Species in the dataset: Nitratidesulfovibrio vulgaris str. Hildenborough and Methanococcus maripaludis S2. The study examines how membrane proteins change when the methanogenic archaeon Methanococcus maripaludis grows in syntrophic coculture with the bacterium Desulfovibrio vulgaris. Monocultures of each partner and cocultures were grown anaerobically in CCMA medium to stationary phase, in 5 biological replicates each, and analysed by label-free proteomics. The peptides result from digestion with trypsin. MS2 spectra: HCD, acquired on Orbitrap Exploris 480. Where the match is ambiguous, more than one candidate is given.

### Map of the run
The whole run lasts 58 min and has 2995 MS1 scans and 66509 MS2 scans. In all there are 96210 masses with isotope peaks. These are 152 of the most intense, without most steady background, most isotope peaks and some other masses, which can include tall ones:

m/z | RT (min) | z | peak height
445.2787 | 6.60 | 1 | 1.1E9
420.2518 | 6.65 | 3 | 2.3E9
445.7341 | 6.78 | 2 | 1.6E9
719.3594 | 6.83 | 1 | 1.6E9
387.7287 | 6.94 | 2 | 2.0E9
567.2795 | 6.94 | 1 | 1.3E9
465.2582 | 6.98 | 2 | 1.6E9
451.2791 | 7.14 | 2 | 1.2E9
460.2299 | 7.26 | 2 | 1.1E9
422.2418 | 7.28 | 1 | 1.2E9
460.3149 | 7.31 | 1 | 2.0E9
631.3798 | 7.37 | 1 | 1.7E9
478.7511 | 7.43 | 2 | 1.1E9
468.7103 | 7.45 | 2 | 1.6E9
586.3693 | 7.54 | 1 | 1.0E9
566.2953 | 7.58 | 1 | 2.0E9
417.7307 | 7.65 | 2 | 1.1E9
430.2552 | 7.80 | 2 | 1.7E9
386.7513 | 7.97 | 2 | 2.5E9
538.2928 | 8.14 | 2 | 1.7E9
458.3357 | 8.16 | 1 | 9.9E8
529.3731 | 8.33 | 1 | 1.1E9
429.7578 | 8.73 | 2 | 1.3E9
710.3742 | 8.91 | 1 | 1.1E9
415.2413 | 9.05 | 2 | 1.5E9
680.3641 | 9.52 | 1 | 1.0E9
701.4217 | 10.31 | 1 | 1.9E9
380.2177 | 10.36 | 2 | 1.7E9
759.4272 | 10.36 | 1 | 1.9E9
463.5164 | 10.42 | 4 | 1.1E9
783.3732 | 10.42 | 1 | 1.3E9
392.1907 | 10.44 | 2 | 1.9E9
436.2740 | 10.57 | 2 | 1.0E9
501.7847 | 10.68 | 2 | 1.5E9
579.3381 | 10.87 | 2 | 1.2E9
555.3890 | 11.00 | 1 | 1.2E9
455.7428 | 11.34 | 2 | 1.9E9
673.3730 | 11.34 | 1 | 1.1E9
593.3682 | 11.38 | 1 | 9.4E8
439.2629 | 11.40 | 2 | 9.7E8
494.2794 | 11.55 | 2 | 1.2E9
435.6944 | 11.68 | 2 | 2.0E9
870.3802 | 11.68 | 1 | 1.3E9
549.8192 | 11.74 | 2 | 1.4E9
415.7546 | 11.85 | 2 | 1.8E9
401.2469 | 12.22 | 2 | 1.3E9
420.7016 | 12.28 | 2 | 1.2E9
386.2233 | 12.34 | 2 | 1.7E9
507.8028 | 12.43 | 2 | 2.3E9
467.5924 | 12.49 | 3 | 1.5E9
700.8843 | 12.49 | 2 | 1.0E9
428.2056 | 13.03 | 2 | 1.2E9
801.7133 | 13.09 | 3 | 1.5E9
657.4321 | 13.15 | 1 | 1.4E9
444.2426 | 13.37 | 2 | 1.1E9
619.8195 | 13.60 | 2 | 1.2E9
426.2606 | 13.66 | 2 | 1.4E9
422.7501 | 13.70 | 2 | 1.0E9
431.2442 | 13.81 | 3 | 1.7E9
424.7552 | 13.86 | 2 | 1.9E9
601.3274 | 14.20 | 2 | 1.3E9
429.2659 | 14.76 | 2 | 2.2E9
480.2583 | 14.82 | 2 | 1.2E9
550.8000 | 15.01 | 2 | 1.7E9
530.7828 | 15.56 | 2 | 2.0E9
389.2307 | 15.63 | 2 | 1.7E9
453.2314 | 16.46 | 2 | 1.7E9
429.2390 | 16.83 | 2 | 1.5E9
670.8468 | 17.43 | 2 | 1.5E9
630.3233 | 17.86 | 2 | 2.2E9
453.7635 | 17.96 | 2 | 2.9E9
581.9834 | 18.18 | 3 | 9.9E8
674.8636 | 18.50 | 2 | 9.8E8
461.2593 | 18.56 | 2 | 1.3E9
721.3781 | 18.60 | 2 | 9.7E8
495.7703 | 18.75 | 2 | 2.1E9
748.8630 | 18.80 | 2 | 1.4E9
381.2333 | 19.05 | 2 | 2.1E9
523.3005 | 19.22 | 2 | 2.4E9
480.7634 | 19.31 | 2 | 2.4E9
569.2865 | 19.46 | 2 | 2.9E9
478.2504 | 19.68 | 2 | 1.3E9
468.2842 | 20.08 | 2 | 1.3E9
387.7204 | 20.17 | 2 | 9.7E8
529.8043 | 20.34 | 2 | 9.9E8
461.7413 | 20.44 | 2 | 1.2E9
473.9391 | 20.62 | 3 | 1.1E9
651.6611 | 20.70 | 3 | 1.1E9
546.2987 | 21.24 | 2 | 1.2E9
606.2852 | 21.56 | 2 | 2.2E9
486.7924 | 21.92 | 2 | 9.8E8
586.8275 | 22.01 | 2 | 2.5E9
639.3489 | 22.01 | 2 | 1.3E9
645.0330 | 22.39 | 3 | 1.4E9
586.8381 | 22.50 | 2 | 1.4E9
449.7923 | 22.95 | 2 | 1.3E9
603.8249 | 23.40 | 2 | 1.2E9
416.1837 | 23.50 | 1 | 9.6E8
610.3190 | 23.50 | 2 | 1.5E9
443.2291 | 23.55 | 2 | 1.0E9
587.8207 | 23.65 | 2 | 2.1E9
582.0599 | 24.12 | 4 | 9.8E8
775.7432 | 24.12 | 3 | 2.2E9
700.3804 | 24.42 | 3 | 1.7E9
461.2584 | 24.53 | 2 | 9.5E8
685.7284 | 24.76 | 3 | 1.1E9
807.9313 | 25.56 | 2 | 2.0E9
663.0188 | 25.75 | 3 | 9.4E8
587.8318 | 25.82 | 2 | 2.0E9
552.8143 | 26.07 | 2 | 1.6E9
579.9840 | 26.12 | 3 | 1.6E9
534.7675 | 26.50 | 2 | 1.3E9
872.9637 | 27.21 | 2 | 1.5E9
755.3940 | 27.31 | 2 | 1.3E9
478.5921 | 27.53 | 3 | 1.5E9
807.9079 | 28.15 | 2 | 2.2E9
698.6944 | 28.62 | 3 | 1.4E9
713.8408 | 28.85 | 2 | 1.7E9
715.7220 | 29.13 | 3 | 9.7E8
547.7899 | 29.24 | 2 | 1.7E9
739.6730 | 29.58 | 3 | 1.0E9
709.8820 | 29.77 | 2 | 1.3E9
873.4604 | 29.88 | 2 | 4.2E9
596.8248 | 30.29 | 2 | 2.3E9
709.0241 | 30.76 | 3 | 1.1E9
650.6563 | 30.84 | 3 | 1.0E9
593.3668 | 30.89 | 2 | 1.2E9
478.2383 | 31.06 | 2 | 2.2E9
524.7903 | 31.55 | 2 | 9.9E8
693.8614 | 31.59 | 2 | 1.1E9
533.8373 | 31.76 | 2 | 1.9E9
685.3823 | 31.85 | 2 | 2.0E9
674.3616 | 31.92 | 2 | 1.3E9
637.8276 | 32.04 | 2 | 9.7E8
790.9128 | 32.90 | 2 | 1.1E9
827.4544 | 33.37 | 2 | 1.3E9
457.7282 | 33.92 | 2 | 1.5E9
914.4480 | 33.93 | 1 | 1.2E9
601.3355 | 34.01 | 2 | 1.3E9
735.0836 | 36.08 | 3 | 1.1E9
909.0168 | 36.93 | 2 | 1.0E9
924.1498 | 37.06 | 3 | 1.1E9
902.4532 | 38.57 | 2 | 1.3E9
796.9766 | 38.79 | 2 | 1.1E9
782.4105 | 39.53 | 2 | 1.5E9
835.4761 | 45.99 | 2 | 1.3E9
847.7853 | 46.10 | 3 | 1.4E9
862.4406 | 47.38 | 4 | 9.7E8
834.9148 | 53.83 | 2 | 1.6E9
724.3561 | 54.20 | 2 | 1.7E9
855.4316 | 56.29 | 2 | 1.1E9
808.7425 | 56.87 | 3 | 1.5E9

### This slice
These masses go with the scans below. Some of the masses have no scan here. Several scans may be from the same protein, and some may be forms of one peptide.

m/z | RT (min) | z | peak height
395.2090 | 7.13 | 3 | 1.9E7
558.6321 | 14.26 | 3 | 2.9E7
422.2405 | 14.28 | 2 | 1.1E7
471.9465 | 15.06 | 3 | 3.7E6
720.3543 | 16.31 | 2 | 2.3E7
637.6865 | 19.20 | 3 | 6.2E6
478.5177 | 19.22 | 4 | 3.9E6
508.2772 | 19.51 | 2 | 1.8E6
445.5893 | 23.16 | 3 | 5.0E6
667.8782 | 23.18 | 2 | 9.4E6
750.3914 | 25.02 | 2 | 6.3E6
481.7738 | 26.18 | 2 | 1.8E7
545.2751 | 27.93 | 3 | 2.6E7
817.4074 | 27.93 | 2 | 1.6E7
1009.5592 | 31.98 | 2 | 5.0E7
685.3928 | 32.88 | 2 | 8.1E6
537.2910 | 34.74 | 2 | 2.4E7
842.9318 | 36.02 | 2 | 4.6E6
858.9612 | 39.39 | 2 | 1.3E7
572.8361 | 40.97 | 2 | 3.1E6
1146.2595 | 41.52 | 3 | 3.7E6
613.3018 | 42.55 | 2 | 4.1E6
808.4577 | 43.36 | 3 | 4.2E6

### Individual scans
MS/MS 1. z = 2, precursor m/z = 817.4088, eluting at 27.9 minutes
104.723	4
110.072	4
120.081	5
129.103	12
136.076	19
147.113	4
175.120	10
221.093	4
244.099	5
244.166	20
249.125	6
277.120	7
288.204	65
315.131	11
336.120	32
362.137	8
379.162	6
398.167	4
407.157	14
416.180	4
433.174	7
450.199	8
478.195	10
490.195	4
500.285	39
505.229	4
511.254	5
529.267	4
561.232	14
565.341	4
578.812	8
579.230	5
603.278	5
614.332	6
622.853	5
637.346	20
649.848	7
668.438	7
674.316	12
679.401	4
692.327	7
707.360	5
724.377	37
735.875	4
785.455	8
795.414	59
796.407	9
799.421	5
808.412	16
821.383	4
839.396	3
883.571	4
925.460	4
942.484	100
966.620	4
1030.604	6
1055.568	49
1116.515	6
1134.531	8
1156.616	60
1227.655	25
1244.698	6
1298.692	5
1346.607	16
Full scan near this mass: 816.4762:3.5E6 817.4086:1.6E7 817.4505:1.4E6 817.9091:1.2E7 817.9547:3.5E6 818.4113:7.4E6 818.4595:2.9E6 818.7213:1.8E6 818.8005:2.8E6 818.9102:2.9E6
Leading candidate: YGDAATLFASHPDLR
Posterior probability: 99%
Source protein: histidine kinase (DVU_3152, Q726F6, Nitratidesulfovibrio vulgaris)
Peak identities: 110.072 -> immonium H, 120.081 -> immonium F, 136.076 -> immonium Y, 175.120 -> y1, 221.093 -> b2, 288.204 -> y2, 315.131 -> internal GDAA, 336.120 -> b3, 379.162 -> a4, 407.157 -> b4, 450.199 -> a5, 478.195 -> b5, 500.285 -> y4, 561.232 -> b6-18, 578.812 -> y10^2, 614.332 -> y11^2, 637.346 -> y5, 649.848 -> y12^2, 674.316 -> b7-18, 692.327 -> b7, 707.360 -> y13^2, 724.377 -> y6, 735.875 -> y14^2, 795.414 -> y7, 821.383 -> b8-18, 839.396 -> b8, 925.460 -> y8-17, 942.484 -> y8, 1055.568 -> y9, 1116.515 -> b11-18, 1134.531 -> b11, 1156.616 -> y10, 1227.655 -> y11, 1298.692 -> y12, 1346.607 -> b13

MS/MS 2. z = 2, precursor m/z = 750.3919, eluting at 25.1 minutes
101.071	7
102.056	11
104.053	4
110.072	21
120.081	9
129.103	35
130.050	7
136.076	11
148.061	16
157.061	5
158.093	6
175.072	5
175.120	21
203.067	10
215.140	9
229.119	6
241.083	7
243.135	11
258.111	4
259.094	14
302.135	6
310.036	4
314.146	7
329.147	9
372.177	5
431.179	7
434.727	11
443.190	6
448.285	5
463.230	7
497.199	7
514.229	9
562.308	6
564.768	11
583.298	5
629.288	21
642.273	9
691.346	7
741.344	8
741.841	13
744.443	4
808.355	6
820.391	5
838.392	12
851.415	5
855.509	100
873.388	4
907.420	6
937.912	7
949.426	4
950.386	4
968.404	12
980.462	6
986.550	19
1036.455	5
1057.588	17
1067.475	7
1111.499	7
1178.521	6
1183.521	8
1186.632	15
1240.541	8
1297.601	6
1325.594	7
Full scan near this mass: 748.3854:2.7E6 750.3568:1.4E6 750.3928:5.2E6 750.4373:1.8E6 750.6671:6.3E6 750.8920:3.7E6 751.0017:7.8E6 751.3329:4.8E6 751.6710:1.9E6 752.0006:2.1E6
Leading candidate: NAQEAMPGGGVLTVR
Posterior probability: 90%
Source protein: histidine kinase (DVU_3152, Q726F6, Nitratidesulfovibrio vulgaris)
Peak identities: 101.071 -> immonium Q, 102.056 -> immonium E, 104.053 -> immonium M, 158.093 -> a2, 175.120 -> y1, 314.146 -> b3, 329.147 -> internal AQE, 443.190 -> b4, 497.199 -> b5-17, 514.229 -> b5, 855.509 -> y9, 986.550 -> y10, 1057.588 -> y11, 1186.632 -> y12
Likely also present: SDVEMDKYVSEEPVHEVEE (3+), giving 148.061 -> y1, 203.067 -> b2, 302.135 -> b3, 431.179 -> b4, 642.273 -> y5, 741.344 -> y6, 968.404 -> b8, 1067.475 -> b9, 1183.521 -> y10

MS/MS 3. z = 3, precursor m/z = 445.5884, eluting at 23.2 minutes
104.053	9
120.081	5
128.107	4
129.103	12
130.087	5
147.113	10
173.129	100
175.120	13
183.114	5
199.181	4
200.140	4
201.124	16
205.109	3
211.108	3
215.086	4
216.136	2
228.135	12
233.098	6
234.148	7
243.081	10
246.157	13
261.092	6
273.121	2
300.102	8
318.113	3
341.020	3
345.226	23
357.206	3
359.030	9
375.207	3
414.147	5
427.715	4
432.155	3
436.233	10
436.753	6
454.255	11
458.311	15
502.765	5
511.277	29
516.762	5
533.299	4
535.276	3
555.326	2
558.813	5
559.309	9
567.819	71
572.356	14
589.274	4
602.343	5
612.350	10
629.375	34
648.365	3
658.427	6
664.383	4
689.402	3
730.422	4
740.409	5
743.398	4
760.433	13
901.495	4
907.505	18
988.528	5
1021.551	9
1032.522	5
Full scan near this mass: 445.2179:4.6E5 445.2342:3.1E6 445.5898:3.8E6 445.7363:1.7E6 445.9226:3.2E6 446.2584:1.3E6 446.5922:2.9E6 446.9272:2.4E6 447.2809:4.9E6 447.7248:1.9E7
Leading candidate: SILNFARPTTSK
Posterior probability: 99%
Source protein: histidine kinase (DVU_3152, Q726F6, Nitratidesulfovibrio vulgaris)
Peak identities: 120.081 -> immonium F, 129.103 -> y1-18, 130.087 -> y1-17, 147.113 -> y1, 173.129 -> a2, 183.114 -> b2-18, 200.140 -> internal LN-28, 201.124 -> b2, 216.136 -> y2-18, 228.135 -> internal LN, 234.148 -> y2, 375.207 -> internal LNF, 454.255 -> y8^2, 502.765 -> y9-17^2, 511.277 -> y9^2, 533.299 -> y5, 558.813 -> y10-18^2, 559.309 -> y10-17^2, 567.819 -> y10^2, 689.402 -> y6, 760.433 -> y7, 907.505 -> y8, 1021.551 -> y9

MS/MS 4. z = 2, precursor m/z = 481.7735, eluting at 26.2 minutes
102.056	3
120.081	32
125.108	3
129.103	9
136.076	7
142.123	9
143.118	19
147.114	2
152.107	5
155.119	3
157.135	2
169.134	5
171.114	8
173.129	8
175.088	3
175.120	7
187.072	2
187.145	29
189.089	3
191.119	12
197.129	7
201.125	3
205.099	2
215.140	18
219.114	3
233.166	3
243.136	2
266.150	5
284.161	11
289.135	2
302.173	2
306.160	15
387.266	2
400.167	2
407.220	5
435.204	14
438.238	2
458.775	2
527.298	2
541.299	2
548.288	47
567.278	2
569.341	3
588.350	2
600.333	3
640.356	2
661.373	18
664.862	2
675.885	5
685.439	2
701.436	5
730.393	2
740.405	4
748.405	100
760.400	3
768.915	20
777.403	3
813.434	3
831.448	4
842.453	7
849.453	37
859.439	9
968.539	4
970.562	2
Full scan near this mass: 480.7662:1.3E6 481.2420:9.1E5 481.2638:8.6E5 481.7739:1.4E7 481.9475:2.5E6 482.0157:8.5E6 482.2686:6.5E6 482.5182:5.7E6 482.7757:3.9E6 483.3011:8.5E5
Leading candidate: LTSIIEMR
Posterior probability: 99%
Source protein: histidine kinase (DVU_3152, Q726F6, Nitratidesulfovibrio vulgaris)
Peak identities: 102.056 -> immonium E, 173.129 -> internal SI-28, 175.120 -> y1, 187.145 -> a2, 189.089 -> internal TS, 197.129 -> b2-18, 201.125 -> internal SI, 215.140 -> b2, 243.136 -> internal IE, 284.161 -> b3-18, 289.135 -> y2-17, 302.173 -> b3, 306.160 -> y2, 435.204 -> y3, 548.288 -> y4, 661.373 -> y5, 730.393 -> y6-18, 748.405 -> y6, 831.448 -> y7-18, 849.453 -> y7

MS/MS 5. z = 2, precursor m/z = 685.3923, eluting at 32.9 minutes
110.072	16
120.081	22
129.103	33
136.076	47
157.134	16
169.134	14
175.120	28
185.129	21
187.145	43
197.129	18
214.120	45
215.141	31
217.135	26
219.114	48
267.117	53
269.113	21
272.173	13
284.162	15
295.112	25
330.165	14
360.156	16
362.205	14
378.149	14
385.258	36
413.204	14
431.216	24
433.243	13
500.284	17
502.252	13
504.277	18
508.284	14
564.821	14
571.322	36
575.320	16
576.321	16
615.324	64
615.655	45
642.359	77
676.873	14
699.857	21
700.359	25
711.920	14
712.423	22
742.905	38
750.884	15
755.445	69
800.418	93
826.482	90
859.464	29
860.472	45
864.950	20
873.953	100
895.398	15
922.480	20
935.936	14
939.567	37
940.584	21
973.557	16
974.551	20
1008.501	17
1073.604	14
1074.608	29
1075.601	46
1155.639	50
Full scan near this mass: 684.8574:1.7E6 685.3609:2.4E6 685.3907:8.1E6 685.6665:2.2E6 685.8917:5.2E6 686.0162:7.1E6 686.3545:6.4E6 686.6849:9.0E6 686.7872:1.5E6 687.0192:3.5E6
Leading candidate: ITSELALAADLPR
Posterior probability: 99%
Source protein: histidine kinase (DVU_3152, Q726F6, Nitratidesulfovibrio vulgaris)
Peak identities: 175.120 -> y1, 187.145 -> a2, 197.129 -> b2-18, 215.141 -> b2, 272.173 -> y2, 284.162 -> b3-18, 330.165 -> internal SEL, 385.258 -> y3, 413.204 -> b4-18, 431.216 -> b4, 500.284 -> y4, 571.322 -> y5, 642.359 -> y6, 676.873 -> p-17^2, 755.445 -> y7, 826.482 -> y8, 939.567 -> y9, 1155.639 -> y11

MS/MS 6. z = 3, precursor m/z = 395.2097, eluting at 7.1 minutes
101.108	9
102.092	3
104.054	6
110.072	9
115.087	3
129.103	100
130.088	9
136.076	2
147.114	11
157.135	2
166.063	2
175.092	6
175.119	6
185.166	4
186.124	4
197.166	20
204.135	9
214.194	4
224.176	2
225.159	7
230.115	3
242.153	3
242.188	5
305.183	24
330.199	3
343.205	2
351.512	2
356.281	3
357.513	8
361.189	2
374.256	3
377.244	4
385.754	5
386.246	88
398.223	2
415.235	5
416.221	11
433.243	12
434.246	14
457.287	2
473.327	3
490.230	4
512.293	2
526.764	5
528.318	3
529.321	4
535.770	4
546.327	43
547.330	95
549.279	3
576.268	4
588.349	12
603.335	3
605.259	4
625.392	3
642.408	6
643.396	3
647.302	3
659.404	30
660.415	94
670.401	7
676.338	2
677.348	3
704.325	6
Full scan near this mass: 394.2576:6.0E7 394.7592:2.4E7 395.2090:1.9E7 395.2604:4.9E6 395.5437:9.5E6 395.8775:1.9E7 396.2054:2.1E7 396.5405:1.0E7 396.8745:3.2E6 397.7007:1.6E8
Leading candidate: IHTKVDEEGR
Posterior probability: 90%
Source protein: histidine kinase (DVU_3152, Q726F6, Nitratidesulfovibrio vulgaris)
Peak identities: 101.108 -> immonium K, 110.072 -> immonium H, 175.119 -> y1, 357.513 -> y9^3, 361.189 -> y3, 490.230 -> y4, 526.764 -> y9-18^2, 535.770 -> y9^2, 605.259 -> y5, 704.325 -> y6

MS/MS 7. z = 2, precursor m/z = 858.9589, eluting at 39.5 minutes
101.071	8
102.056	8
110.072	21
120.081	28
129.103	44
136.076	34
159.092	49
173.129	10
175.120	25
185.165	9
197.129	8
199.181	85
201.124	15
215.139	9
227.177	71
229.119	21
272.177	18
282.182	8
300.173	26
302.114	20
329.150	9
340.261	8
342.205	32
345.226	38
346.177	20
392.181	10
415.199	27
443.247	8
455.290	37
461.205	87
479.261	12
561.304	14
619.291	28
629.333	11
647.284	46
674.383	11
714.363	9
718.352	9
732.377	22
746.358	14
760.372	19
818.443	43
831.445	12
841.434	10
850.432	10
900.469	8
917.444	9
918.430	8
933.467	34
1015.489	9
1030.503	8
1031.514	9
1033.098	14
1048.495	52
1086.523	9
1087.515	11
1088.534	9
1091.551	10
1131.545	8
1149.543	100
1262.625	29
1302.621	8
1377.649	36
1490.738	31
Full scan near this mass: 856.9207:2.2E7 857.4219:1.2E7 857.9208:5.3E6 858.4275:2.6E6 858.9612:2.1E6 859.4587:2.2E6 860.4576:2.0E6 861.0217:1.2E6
Leading candidate: LILDLTDDGSLTDGLR
Posterior probability: 99%
Source protein: histidine kinase (DVU_3152, Q726F6, Nitratidesulfovibrio vulgaris)
Peak identities: 173.129 -> internal SL-28, 175.120 -> y1, 197.129 -> internal LT-18, 199.181 -> a2, 201.124 -> internal SL, 215.139 -> internal LT, 227.177 -> b2, 229.119 -> internal LD, 340.261 -> b3, 342.205 -> internal ILD, 345.226 -> y3, 455.290 -> b4, 561.304 -> y5, 674.383 -> y6, 818.443 -> y8, 933.467 -> y9, 1048.495 -> y10, 1131.545 -> y11-18, 1149.543 -> y11, 1262.625 -> y12, 1377.649 -> y13, 1490.738 -> y14

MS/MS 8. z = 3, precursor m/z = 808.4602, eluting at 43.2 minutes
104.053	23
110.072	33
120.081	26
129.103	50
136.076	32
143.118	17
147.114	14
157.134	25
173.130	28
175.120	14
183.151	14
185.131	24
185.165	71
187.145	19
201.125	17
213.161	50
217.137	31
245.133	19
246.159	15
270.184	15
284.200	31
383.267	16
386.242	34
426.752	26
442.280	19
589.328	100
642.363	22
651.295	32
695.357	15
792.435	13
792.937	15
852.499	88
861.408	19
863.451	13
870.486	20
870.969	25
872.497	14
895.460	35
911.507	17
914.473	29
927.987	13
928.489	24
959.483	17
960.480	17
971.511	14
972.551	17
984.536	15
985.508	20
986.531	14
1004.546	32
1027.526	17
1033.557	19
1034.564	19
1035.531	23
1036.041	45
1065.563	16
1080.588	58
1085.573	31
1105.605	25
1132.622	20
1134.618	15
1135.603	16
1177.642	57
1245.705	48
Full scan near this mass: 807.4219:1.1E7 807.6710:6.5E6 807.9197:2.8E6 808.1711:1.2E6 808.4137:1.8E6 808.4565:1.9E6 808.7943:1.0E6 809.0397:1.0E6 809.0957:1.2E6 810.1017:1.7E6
Leading candidate: LVAVVLPHGMDLPPMPLAEGLPR picked at isotope +1
Posterior probability: 99%
Source protein: histidine kinase (DVU_3152, Q726F6, Nitratidesulfovibrio vulgaris)
Peak identities: 104.053 -> immonium M, 110.072 -> immonium H, 157.134 -> internal LA-28, 175.120 -> y1, 185.131 -> internal LA, 185.165 -> a2, 213.161 -> b2, 270.184 -> internal VAV, 284.200 -> b3, 383.267 -> b4, 426.752 -> y8^2, 442.280 -> y4, 589.328 -> y11^2, 642.363 -> y6, 651.295 -> internal PHGMDL, 852.499 -> y8, 914.473 -> y17^2, 1080.588 -> y10, 1105.605 -> y21^2, 1132.622 -> b11, 1177.642 -> y11, 1245.705 -> b12

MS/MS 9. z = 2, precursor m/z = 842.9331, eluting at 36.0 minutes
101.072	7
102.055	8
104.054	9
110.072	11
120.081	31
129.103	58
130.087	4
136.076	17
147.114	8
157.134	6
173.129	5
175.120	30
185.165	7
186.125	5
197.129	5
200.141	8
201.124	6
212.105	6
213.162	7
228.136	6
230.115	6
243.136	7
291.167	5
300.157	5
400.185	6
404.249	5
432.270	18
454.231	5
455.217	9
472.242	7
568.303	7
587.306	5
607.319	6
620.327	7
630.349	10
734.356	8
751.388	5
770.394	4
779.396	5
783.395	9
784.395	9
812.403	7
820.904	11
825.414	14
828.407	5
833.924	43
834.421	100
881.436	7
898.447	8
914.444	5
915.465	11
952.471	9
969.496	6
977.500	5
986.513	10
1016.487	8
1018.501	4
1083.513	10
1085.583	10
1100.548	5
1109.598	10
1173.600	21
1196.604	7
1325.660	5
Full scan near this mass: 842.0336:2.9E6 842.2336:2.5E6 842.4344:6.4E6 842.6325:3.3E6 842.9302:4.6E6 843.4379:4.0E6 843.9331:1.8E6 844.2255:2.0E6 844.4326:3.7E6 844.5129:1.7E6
Leading candidate: QTLELMAFGFDTRR
Posterior probability: 99%
Source protein: histidine kinase (DVU_3152, Q726F6, Nitratidesulfovibrio vulgaris)
Peak identities: 101.072 -> a1, 102.055 -> immonium E, 104.054 -> immonium M, 120.081 -> immonium F, 175.120 -> y1, 212.105 -> b2-18, 230.115 -> b2, 243.136 -> internal LE, 432.270 -> y3, 454.231 -> b4-18, 455.217 -> b4-17, 472.242 -> b4, 568.303 -> b5-17, 607.319 -> y10^2, 734.356 -> y6-17, 751.388 -> y6, 770.394 -> y13-17^2, 833.924 -> p-18^2, 834.421 -> p-17^2, 881.436 -> y7-17, 952.471 -> y8-17, 969.496 -> y8, 1083.513 -> y9-17, 1100.548 -> y9, 1196.604 -> y10-17

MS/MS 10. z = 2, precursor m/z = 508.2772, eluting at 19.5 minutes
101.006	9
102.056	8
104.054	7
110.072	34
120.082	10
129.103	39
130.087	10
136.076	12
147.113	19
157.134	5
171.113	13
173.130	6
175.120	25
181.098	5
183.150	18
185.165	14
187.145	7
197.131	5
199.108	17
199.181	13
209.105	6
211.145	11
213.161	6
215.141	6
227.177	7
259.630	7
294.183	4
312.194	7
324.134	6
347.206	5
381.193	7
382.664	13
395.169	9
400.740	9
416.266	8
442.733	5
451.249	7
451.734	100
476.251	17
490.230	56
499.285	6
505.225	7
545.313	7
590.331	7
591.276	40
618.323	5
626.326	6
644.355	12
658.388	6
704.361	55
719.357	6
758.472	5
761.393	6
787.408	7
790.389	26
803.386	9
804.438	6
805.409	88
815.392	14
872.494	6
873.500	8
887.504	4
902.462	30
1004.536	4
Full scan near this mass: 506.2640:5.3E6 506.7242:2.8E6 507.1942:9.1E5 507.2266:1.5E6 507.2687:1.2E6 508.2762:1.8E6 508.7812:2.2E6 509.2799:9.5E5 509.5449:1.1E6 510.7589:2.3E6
Leading candidate: LPTLDETAR
Posterior probability: 99%
Source protein: histidine kinase (DVU_3152, Q726F6, Nitratidesulfovibrio vulgaris)
Peak identities: 102.056 -> immonium E, 171.113 -> internal PT-28, 175.120 -> y1, 181.098 -> internal PT-18, 183.150 -> a2, 187.145 -> internal TL-28, 197.131 -> internal TL-18, 199.108 -> internal PT, 211.145 -> b2, 215.141 -> internal TL, 294.183 -> b3-18, 312.194 -> b3, 347.206 -> y3, 442.733 -> y8-18^2, 451.734 -> y8^2, 476.251 -> y4, 591.276 -> y5, 704.361 -> y6, 805.409 -> y7, 902.462 -> y8

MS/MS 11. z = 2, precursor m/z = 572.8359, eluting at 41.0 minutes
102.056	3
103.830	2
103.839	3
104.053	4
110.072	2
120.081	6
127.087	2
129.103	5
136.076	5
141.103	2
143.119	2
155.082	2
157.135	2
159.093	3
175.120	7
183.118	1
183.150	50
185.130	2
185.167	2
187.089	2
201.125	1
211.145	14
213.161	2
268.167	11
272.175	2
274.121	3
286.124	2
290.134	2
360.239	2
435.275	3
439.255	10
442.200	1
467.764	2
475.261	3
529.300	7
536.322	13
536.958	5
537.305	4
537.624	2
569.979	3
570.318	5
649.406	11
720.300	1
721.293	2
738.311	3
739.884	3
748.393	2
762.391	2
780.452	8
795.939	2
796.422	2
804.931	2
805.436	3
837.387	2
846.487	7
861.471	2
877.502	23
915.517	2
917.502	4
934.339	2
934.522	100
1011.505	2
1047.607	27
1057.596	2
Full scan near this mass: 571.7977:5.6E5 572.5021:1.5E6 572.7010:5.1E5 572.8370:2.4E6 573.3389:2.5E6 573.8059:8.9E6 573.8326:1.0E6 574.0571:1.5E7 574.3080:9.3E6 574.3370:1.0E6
Leading candidate: PLGPMLTFLR
Posterior probability: 99%
Source protein: histidine kinase (DVU_3152, Q726F6, Nitratidesulfovibrio vulgaris)
Peak identities: 104.053 -> immonium M, 120.081 -> immonium F, 127.087 -> internal GP-28, 155.082 -> internal GP, 175.120 -> y1, 183.150 -> a2, 211.145 -> b2, 268.167 -> b3, 286.124 -> internal GPM, 435.275 -> y3, 439.255 -> y7^2, 467.764 -> y8^2, 536.322 -> y4, 649.406 -> y5, 780.452 -> y6, 877.502 -> y7, 917.502 -> y8-17, 934.522 -> y8, 1047.607 -> y9

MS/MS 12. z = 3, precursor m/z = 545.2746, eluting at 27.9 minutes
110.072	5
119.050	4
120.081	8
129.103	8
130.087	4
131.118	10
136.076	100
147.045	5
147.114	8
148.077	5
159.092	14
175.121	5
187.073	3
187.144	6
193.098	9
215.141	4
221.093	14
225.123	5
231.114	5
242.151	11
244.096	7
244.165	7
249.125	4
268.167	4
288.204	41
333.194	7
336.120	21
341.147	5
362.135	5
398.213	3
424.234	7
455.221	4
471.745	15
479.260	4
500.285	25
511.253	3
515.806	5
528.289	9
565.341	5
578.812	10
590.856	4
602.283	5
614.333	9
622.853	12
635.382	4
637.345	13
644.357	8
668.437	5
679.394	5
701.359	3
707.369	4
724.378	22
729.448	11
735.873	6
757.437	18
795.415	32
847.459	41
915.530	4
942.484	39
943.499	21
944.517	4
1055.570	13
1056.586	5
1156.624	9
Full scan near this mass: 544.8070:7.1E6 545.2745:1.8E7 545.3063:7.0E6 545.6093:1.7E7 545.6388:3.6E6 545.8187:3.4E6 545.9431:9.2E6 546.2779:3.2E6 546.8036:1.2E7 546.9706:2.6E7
The same neutral mass as scan 1, at another charge and at about the same time. Shared peaks include scan 1's y7, y8, y9, y10, y10^2, y11^2, y13^2 and y14^2.
Leading candidate: YGDAATLFASHPDLR
Posterior probability: 99%
Source protein: histidine kinase (DVU_3152, Q726F6, Nitratidesulfovibrio vulgaris)
Peak identities: 110.072 -> immonium H, 120.081 -> immonium F, 136.076 -> immonium Y, 175.121 -> y1, 187.073 -> internal DA, 187.144 -> internal TL-28, 193.098 -> a2, 215.141 -> internal TL, 221.093 -> b2, 244.096 -> internal GDA, 288.204 -> y2, 336.120 -> b3, 398.213 -> y7^2, 471.745 -> y8^2, 500.285 -> y4, 528.289 -> y9^2, 578.812 -> y10^2, 614.333 -> y11^2, 637.345 -> y5, 707.369 -> y13^2, 724.378 -> y6, 735.873 -> y14^2, 795.415 -> y7, 942.484 -> y8, 1055.570 -> y9, 1156.624 -> y10

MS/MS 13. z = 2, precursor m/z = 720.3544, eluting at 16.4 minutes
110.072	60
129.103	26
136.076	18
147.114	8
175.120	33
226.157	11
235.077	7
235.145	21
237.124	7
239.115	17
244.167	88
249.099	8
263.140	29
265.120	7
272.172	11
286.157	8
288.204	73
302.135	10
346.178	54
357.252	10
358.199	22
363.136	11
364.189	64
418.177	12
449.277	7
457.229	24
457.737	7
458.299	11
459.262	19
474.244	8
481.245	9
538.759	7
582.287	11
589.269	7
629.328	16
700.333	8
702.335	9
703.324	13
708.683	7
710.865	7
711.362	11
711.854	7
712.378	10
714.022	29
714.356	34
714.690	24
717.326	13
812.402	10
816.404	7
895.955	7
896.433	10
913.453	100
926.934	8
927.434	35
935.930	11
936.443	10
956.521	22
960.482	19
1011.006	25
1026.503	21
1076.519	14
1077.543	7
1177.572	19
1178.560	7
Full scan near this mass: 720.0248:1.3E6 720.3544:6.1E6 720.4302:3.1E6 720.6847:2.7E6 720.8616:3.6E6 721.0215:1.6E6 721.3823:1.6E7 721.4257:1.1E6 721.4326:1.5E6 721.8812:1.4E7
Leading candidate: VYTYPVQDQNGR
Posterior probability: 98%
Source protein: histidine kinase (DVU_3152, Q726F6, Nitratidesulfovibrio vulgaris)
Peak identities: 136.076 -> immonium Y, 175.120 -> y1, 235.145 -> a2, 263.140 -> b2, 364.189 -> b3, 457.229 -> y8^2, 474.244 -> y4, 538.759 -> y9^2, 589.269 -> y5, 717.326 -> y6, 816.404 -> y7, 896.433 -> y8-17, 913.453 -> y8, 1076.519 -> y9, 1177.572 -> y10

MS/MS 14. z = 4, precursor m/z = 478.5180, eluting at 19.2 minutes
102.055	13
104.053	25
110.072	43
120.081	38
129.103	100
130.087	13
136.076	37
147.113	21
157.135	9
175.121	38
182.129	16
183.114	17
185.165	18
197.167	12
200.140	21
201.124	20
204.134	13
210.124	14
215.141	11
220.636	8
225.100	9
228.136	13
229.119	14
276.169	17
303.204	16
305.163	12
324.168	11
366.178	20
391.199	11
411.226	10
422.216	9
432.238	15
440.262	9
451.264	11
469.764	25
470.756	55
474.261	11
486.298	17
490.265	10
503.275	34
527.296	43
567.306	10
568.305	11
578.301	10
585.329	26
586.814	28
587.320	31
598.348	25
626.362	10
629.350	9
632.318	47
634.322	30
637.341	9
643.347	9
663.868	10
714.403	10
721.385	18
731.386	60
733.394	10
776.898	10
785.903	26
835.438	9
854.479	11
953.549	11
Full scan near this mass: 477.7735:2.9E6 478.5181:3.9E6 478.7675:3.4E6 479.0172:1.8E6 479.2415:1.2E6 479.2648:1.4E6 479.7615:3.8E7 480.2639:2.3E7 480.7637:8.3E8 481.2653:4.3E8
Leading candidate: KIVEDMGGKVDLVSHVGK
Posterior probability: 99%
Source protein: histidine kinase (DVU_3152, Q726F6, Nitratidesulfovibrio vulgaris)
Peak identities: 102.055 -> immonium E, 104.053 -> immonium M, 110.072 -> immonium H, 129.103 -> y1-18, 130.087 -> y1-17, 147.113 -> y1, 204.134 -> y2, 220.636 -> y4^2, 303.204 -> y3, 324.168 -> internal VSH, 440.262 -> y4, 470.756 -> b9-18^2, 474.261 -> p-17^4, 527.296 -> y5, 568.305 -> b5-17, 585.329 -> b5, 598.348 -> y12^2, 626.362 -> y6, 643.347 -> b12^2, 663.868 -> y13^2, 721.385 -> y14^2, 776.898 -> y15-18^2, 785.903 -> y15^2, 835.438 -> y16^2, 854.479 -> y8, 953.549 -> y9

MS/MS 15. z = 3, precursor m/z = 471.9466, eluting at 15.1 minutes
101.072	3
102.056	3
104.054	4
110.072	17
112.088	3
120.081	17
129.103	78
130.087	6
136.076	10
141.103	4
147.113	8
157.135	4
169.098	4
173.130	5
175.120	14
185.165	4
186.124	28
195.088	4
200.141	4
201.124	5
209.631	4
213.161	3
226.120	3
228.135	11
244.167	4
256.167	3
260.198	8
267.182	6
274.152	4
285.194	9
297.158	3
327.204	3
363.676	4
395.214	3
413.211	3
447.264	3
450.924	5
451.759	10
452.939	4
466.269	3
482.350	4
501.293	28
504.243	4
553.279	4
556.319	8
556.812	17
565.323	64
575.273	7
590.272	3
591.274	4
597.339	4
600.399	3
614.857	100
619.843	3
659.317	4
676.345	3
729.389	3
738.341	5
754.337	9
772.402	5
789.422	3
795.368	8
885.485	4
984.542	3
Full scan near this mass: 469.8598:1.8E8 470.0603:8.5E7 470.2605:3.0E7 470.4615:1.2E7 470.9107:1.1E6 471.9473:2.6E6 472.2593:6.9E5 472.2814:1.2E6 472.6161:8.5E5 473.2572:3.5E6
Leading candidate: GKVQVILEESRR
Posterior probability: 99%
Source protein: histidine kinase (DVU_3152, Q726F6, Nitratidesulfovibrio vulgaris)
Peak identities: 101.072 -> immonium Q, 102.056 -> immonium E, 112.088 -> immonium R-17, 169.098 -> b2-17, 175.120 -> y1, 185.165 -> internal VI-28, 186.124 -> b2, 200.141 -> internal VQ-28, 209.631 -> y3^2, 213.161 -> internal VI, 228.135 -> internal VQ, 267.182 -> b3-18, 274.152 -> y4^2, 285.194 -> b3, 327.204 -> internal VQV, 395.214 -> y6^2, 451.759 -> y7^2, 452.939 -> y11^3, 466.269 -> p-17^3, 501.293 -> y8^2, 556.319 -> y9-18^2, 556.812 -> y9-17^2, 565.323 -> y9^2, 614.857 -> y10^2, 659.317 -> y5-17, 676.345 -> y5, 772.402 -> y6-17, 789.422 -> y6, 885.485 -> y7-17, 984.542 -> y8-17

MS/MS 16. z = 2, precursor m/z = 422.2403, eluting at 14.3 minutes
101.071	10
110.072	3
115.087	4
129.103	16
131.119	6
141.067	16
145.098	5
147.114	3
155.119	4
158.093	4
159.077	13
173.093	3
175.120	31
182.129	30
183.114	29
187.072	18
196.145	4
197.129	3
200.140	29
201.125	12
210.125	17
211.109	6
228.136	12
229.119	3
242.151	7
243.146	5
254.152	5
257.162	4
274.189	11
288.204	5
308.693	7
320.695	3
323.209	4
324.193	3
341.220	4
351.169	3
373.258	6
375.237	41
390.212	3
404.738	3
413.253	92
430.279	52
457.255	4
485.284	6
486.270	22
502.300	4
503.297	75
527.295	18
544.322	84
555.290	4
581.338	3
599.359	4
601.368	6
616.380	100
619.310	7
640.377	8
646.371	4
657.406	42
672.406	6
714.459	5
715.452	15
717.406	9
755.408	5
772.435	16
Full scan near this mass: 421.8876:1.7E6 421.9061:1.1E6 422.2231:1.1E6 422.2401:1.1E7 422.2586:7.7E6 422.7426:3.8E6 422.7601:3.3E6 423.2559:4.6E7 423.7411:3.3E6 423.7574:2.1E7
Leading candidate: ADLNGVVR
Posterior probability: 99%
Source protein: histidine kinase (DVU_3152, Q726F6, Nitratidesulfovibrio vulgaris)
Peak identities: 158.093 -> y1-17, 159.077 -> a2, 175.120 -> y1, 187.072 -> b2, 201.125 -> internal DL-28, 229.119 -> internal DL, 257.162 -> y2-17, 274.189 -> y2, 320.695 -> y6-17^2, 373.258 -> y3, 413.253 -> y4-17, 430.279 -> y4, 527.295 -> y5-17, 544.322 -> y5, 640.377 -> y6-17, 657.406 -> y6, 755.408 -> y7-17, 772.435 -> y7
Likely also present: QVIQSLR (2+), giving 228.136 -> b2, 288.204 -> y2, 341.220 -> b3, 375.237 -> y3, 503.297 -> y4, 616.380 -> y5, 715.452 -> y6

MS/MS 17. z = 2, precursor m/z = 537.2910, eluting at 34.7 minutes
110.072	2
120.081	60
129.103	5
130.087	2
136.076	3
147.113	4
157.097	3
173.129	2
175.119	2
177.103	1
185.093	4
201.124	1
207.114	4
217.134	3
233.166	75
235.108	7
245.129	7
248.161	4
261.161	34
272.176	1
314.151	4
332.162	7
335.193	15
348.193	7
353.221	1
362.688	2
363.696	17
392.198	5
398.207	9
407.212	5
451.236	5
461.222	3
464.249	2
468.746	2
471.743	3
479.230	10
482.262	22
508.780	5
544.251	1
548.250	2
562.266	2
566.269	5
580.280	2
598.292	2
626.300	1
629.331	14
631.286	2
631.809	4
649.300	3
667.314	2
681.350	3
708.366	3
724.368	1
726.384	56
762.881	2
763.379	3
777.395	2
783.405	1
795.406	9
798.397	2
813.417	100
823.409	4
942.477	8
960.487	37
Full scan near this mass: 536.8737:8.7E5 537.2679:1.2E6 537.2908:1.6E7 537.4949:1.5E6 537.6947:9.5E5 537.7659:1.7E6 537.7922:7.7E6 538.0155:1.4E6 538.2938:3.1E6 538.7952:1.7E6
Leading candidate: IFSPFFSTK
Posterior probability: 99%
Source protein: histidine kinase (DVU_3152, Q726F6, Nitratidesulfovibrio vulgaris)
Peak identities: 120.081 -> immonium F, 129.103 -> y1-18, 130.087 -> y1-17, 147.113 -> y1, 157.097 -> internal SP-28, 185.093 -> internal SP, 207.114 -> internal FS-28, 217.134 -> internal PF-28, 233.166 -> a2, 235.108 -> internal FS, 245.129 -> internal PF, 248.161 -> y2, 261.161 -> b2, 314.151 -> internal FSP-18, 332.162 -> internal FSP, 335.193 -> y3, 348.193 -> b3, 363.696 -> y6^2, 392.198 -> internal PFF, 398.207 -> y7-18^2, 407.212 -> y7^2, 464.249 -> y4-18, 471.743 -> y8-18^2, 479.230 -> internal FSPF, 482.262 -> y4, 580.280 -> internal PFFST, 629.331 -> y5, 726.384 -> y6, 795.406 -> y7-18, 813.417 -> y7, 942.477 -> y8-18, 960.487 -> y8

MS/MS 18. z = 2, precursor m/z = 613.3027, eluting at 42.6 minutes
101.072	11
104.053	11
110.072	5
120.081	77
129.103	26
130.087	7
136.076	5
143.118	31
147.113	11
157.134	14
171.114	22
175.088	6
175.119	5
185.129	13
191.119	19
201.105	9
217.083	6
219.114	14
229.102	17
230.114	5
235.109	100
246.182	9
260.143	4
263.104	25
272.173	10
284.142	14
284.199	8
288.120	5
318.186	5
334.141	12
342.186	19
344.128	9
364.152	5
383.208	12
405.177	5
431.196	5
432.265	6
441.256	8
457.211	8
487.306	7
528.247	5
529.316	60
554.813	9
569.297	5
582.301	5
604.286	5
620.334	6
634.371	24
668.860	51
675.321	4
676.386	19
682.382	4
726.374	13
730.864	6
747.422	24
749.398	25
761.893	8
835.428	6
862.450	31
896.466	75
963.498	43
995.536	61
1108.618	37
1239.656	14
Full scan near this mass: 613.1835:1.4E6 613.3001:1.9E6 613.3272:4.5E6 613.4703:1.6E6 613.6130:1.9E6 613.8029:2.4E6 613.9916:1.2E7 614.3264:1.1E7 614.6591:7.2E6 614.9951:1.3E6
Leading candidate: DFTDAFPWVK
Posterior probability: 99%
Source protein: histidine kinase (DVU_3152, Q726F6, Nitratidesulfovibrio vulgaris)
Peak identities: 120.081 -> immonium F, 129.103 -> y1-18, 130.087 -> y1-17, 147.113 -> y1, 235.109 -> a2, 246.182 -> y2, 263.104 -> b2, 288.120 -> internal TDA, 334.141 -> internal DAF, 364.152 -> b3, 383.208 -> internal PWV, 431.196 -> internal DAFP, 432.265 -> y3, 529.316 -> y4, 676.386 -> y5, 747.422 -> y6, 862.450 -> y7, 963.498 -> y8
Likely also present: VAFADPMLVFDFSKPR (3+), giving 171.114 -> b2, 175.119 -> y1, 272.173 -> y2, 634.371 -> y5, 749.398 -> y6, 896.466 -> y7, 995.536 -> y8, 1108.618 -> y9, 1239.656 -> y10

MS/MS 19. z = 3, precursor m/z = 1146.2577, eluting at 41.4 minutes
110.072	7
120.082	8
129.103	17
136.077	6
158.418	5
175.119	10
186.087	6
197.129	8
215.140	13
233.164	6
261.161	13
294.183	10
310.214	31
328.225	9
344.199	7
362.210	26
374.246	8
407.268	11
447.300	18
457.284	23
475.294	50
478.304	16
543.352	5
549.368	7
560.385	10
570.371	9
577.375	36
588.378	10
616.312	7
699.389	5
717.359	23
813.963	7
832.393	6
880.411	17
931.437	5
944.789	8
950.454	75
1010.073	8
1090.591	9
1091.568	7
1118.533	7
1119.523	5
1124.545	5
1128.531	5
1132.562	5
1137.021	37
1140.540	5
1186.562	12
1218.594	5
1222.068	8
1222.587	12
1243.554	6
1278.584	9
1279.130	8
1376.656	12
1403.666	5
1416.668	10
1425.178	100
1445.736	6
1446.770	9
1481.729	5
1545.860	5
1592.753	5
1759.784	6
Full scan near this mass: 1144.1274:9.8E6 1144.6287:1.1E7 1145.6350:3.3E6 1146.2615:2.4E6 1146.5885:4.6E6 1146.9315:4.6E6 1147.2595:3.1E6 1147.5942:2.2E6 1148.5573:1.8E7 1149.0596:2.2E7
Leading candidate: ITLFLPPVLAVPEGETPPHANGPAGEDTPGETGR
Posterior probability: 90%
Source protein: histidine kinase (DVU_3152, Q726F6, Nitratidesulfovibrio vulgaris)
Peak identities: 110.072 -> immonium H, 120.082 -> immonium F, 175.119 -> y1, 186.087 -> internal AN, 197.129 -> b2-18, 215.140 -> b2, 233.164 -> internal LF-28, 261.161 -> internal LF, 294.183 -> internal PPV, 310.214 -> b3-18, 328.225 -> b3, 344.199 -> internal TLF-18, 362.210 -> internal TLF, 374.246 -> internal LFL, 407.268 -> internal LPPV, 447.300 -> a4, 457.284 -> b4-18, 475.294 -> b4, 478.304 -> internal PPVLA, 560.385 -> a5, 570.371 -> b5-18, 577.375 -> internal PPVLAV, 588.378 -> b5, 616.312 -> y6, 717.359 -> y7, 832.393 -> y8, 880.411 -> y18^2, 1137.021 -> y23^2, 1186.562 -> y24^2, 1222.068 -> y25^2, 1243.554 -> y13, 1278.584 -> y26^2, 1376.656 -> y28^2, 1416.668 -> y29-17^2, 1425.178 -> y29^2, 1481.729 -> y30^2, 1759.784 -> y18

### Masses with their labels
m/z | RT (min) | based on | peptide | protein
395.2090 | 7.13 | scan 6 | IHTKVDEEGR | histidine kinase (Q726F6)
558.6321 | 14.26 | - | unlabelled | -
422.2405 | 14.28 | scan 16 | ADLNGVVR | histidine kinase (Q726F6)
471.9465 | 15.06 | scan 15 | GKVQVILEESRR | histidine kinase (Q726F6)
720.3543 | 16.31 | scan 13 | VYTYPVQDQNGR | histidine kinase (Q726F6)
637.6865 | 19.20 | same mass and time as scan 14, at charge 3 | KIVEDMGGKVDLVSHVGK | histidine kinase (Q726F6)
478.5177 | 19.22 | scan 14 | KIVEDMGGKVDLVSHVGK | histidine kinase (Q726F6)
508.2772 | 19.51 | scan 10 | LPTLDETAR | histidine kinase (Q726F6)
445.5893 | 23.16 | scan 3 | SILNFARPTTSK | histidine kinase (Q726F6)
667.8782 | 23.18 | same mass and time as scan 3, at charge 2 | SILNFARPTTSK | histidine kinase (Q726F6)
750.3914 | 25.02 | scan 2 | NAQEAMPGGGVLTVR | histidine kinase (Q726F6)
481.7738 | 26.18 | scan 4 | LTSIIEMR | histidine kinase (Q726F6)
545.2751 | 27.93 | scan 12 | YGDAATLFASHPDLR | histidine kinase (Q726F6)
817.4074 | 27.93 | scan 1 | YGDAATLFASHPDLR | histidine kinase (Q726F6)
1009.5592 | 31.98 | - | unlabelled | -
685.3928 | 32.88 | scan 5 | ITSELALAADLPR | histidine kinase (Q726F6)
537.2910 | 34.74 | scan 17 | IFSPFFSTK | histidine kinase (Q726F6)
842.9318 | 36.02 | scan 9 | QTLELMAFGFDTRR | histidine kinase (Q726F6)
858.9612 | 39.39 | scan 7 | LILDLTDDGSLTDGLR | histidine kinase (Q726F6)
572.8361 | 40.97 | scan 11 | PLGPMLTFLR | histidine kinase (Q726F6)
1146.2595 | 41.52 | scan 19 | ITLFLPPVLAVPEGETPPHANGPAGEDTPGETGR | histidine kinase (Q726F6)
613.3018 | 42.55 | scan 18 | DFTDAFPWVK | histidine kinase (Q726F6)
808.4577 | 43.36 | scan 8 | LVAVVLPHGMDLPPMPLAEGLPR picked at isotope +1 | histidine kinase (Q726F6)

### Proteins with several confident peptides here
- Scans 1, 2, 3, 4, 5, 6, 7, 8, 9, 10, 11, 12, 13, 14, 15, 16, 17, 18 and 19: 18 peptides of histidine kinase (DVU_3152, Q726F6, Nitratidesulfovibrio vulgaris). These scans cover residues 24-33, 36-99, 216-225, 231-250, 300-320, 327-338, 342-376, 394-408, 435-443, 456-473 and 477-510 of its 553 residues.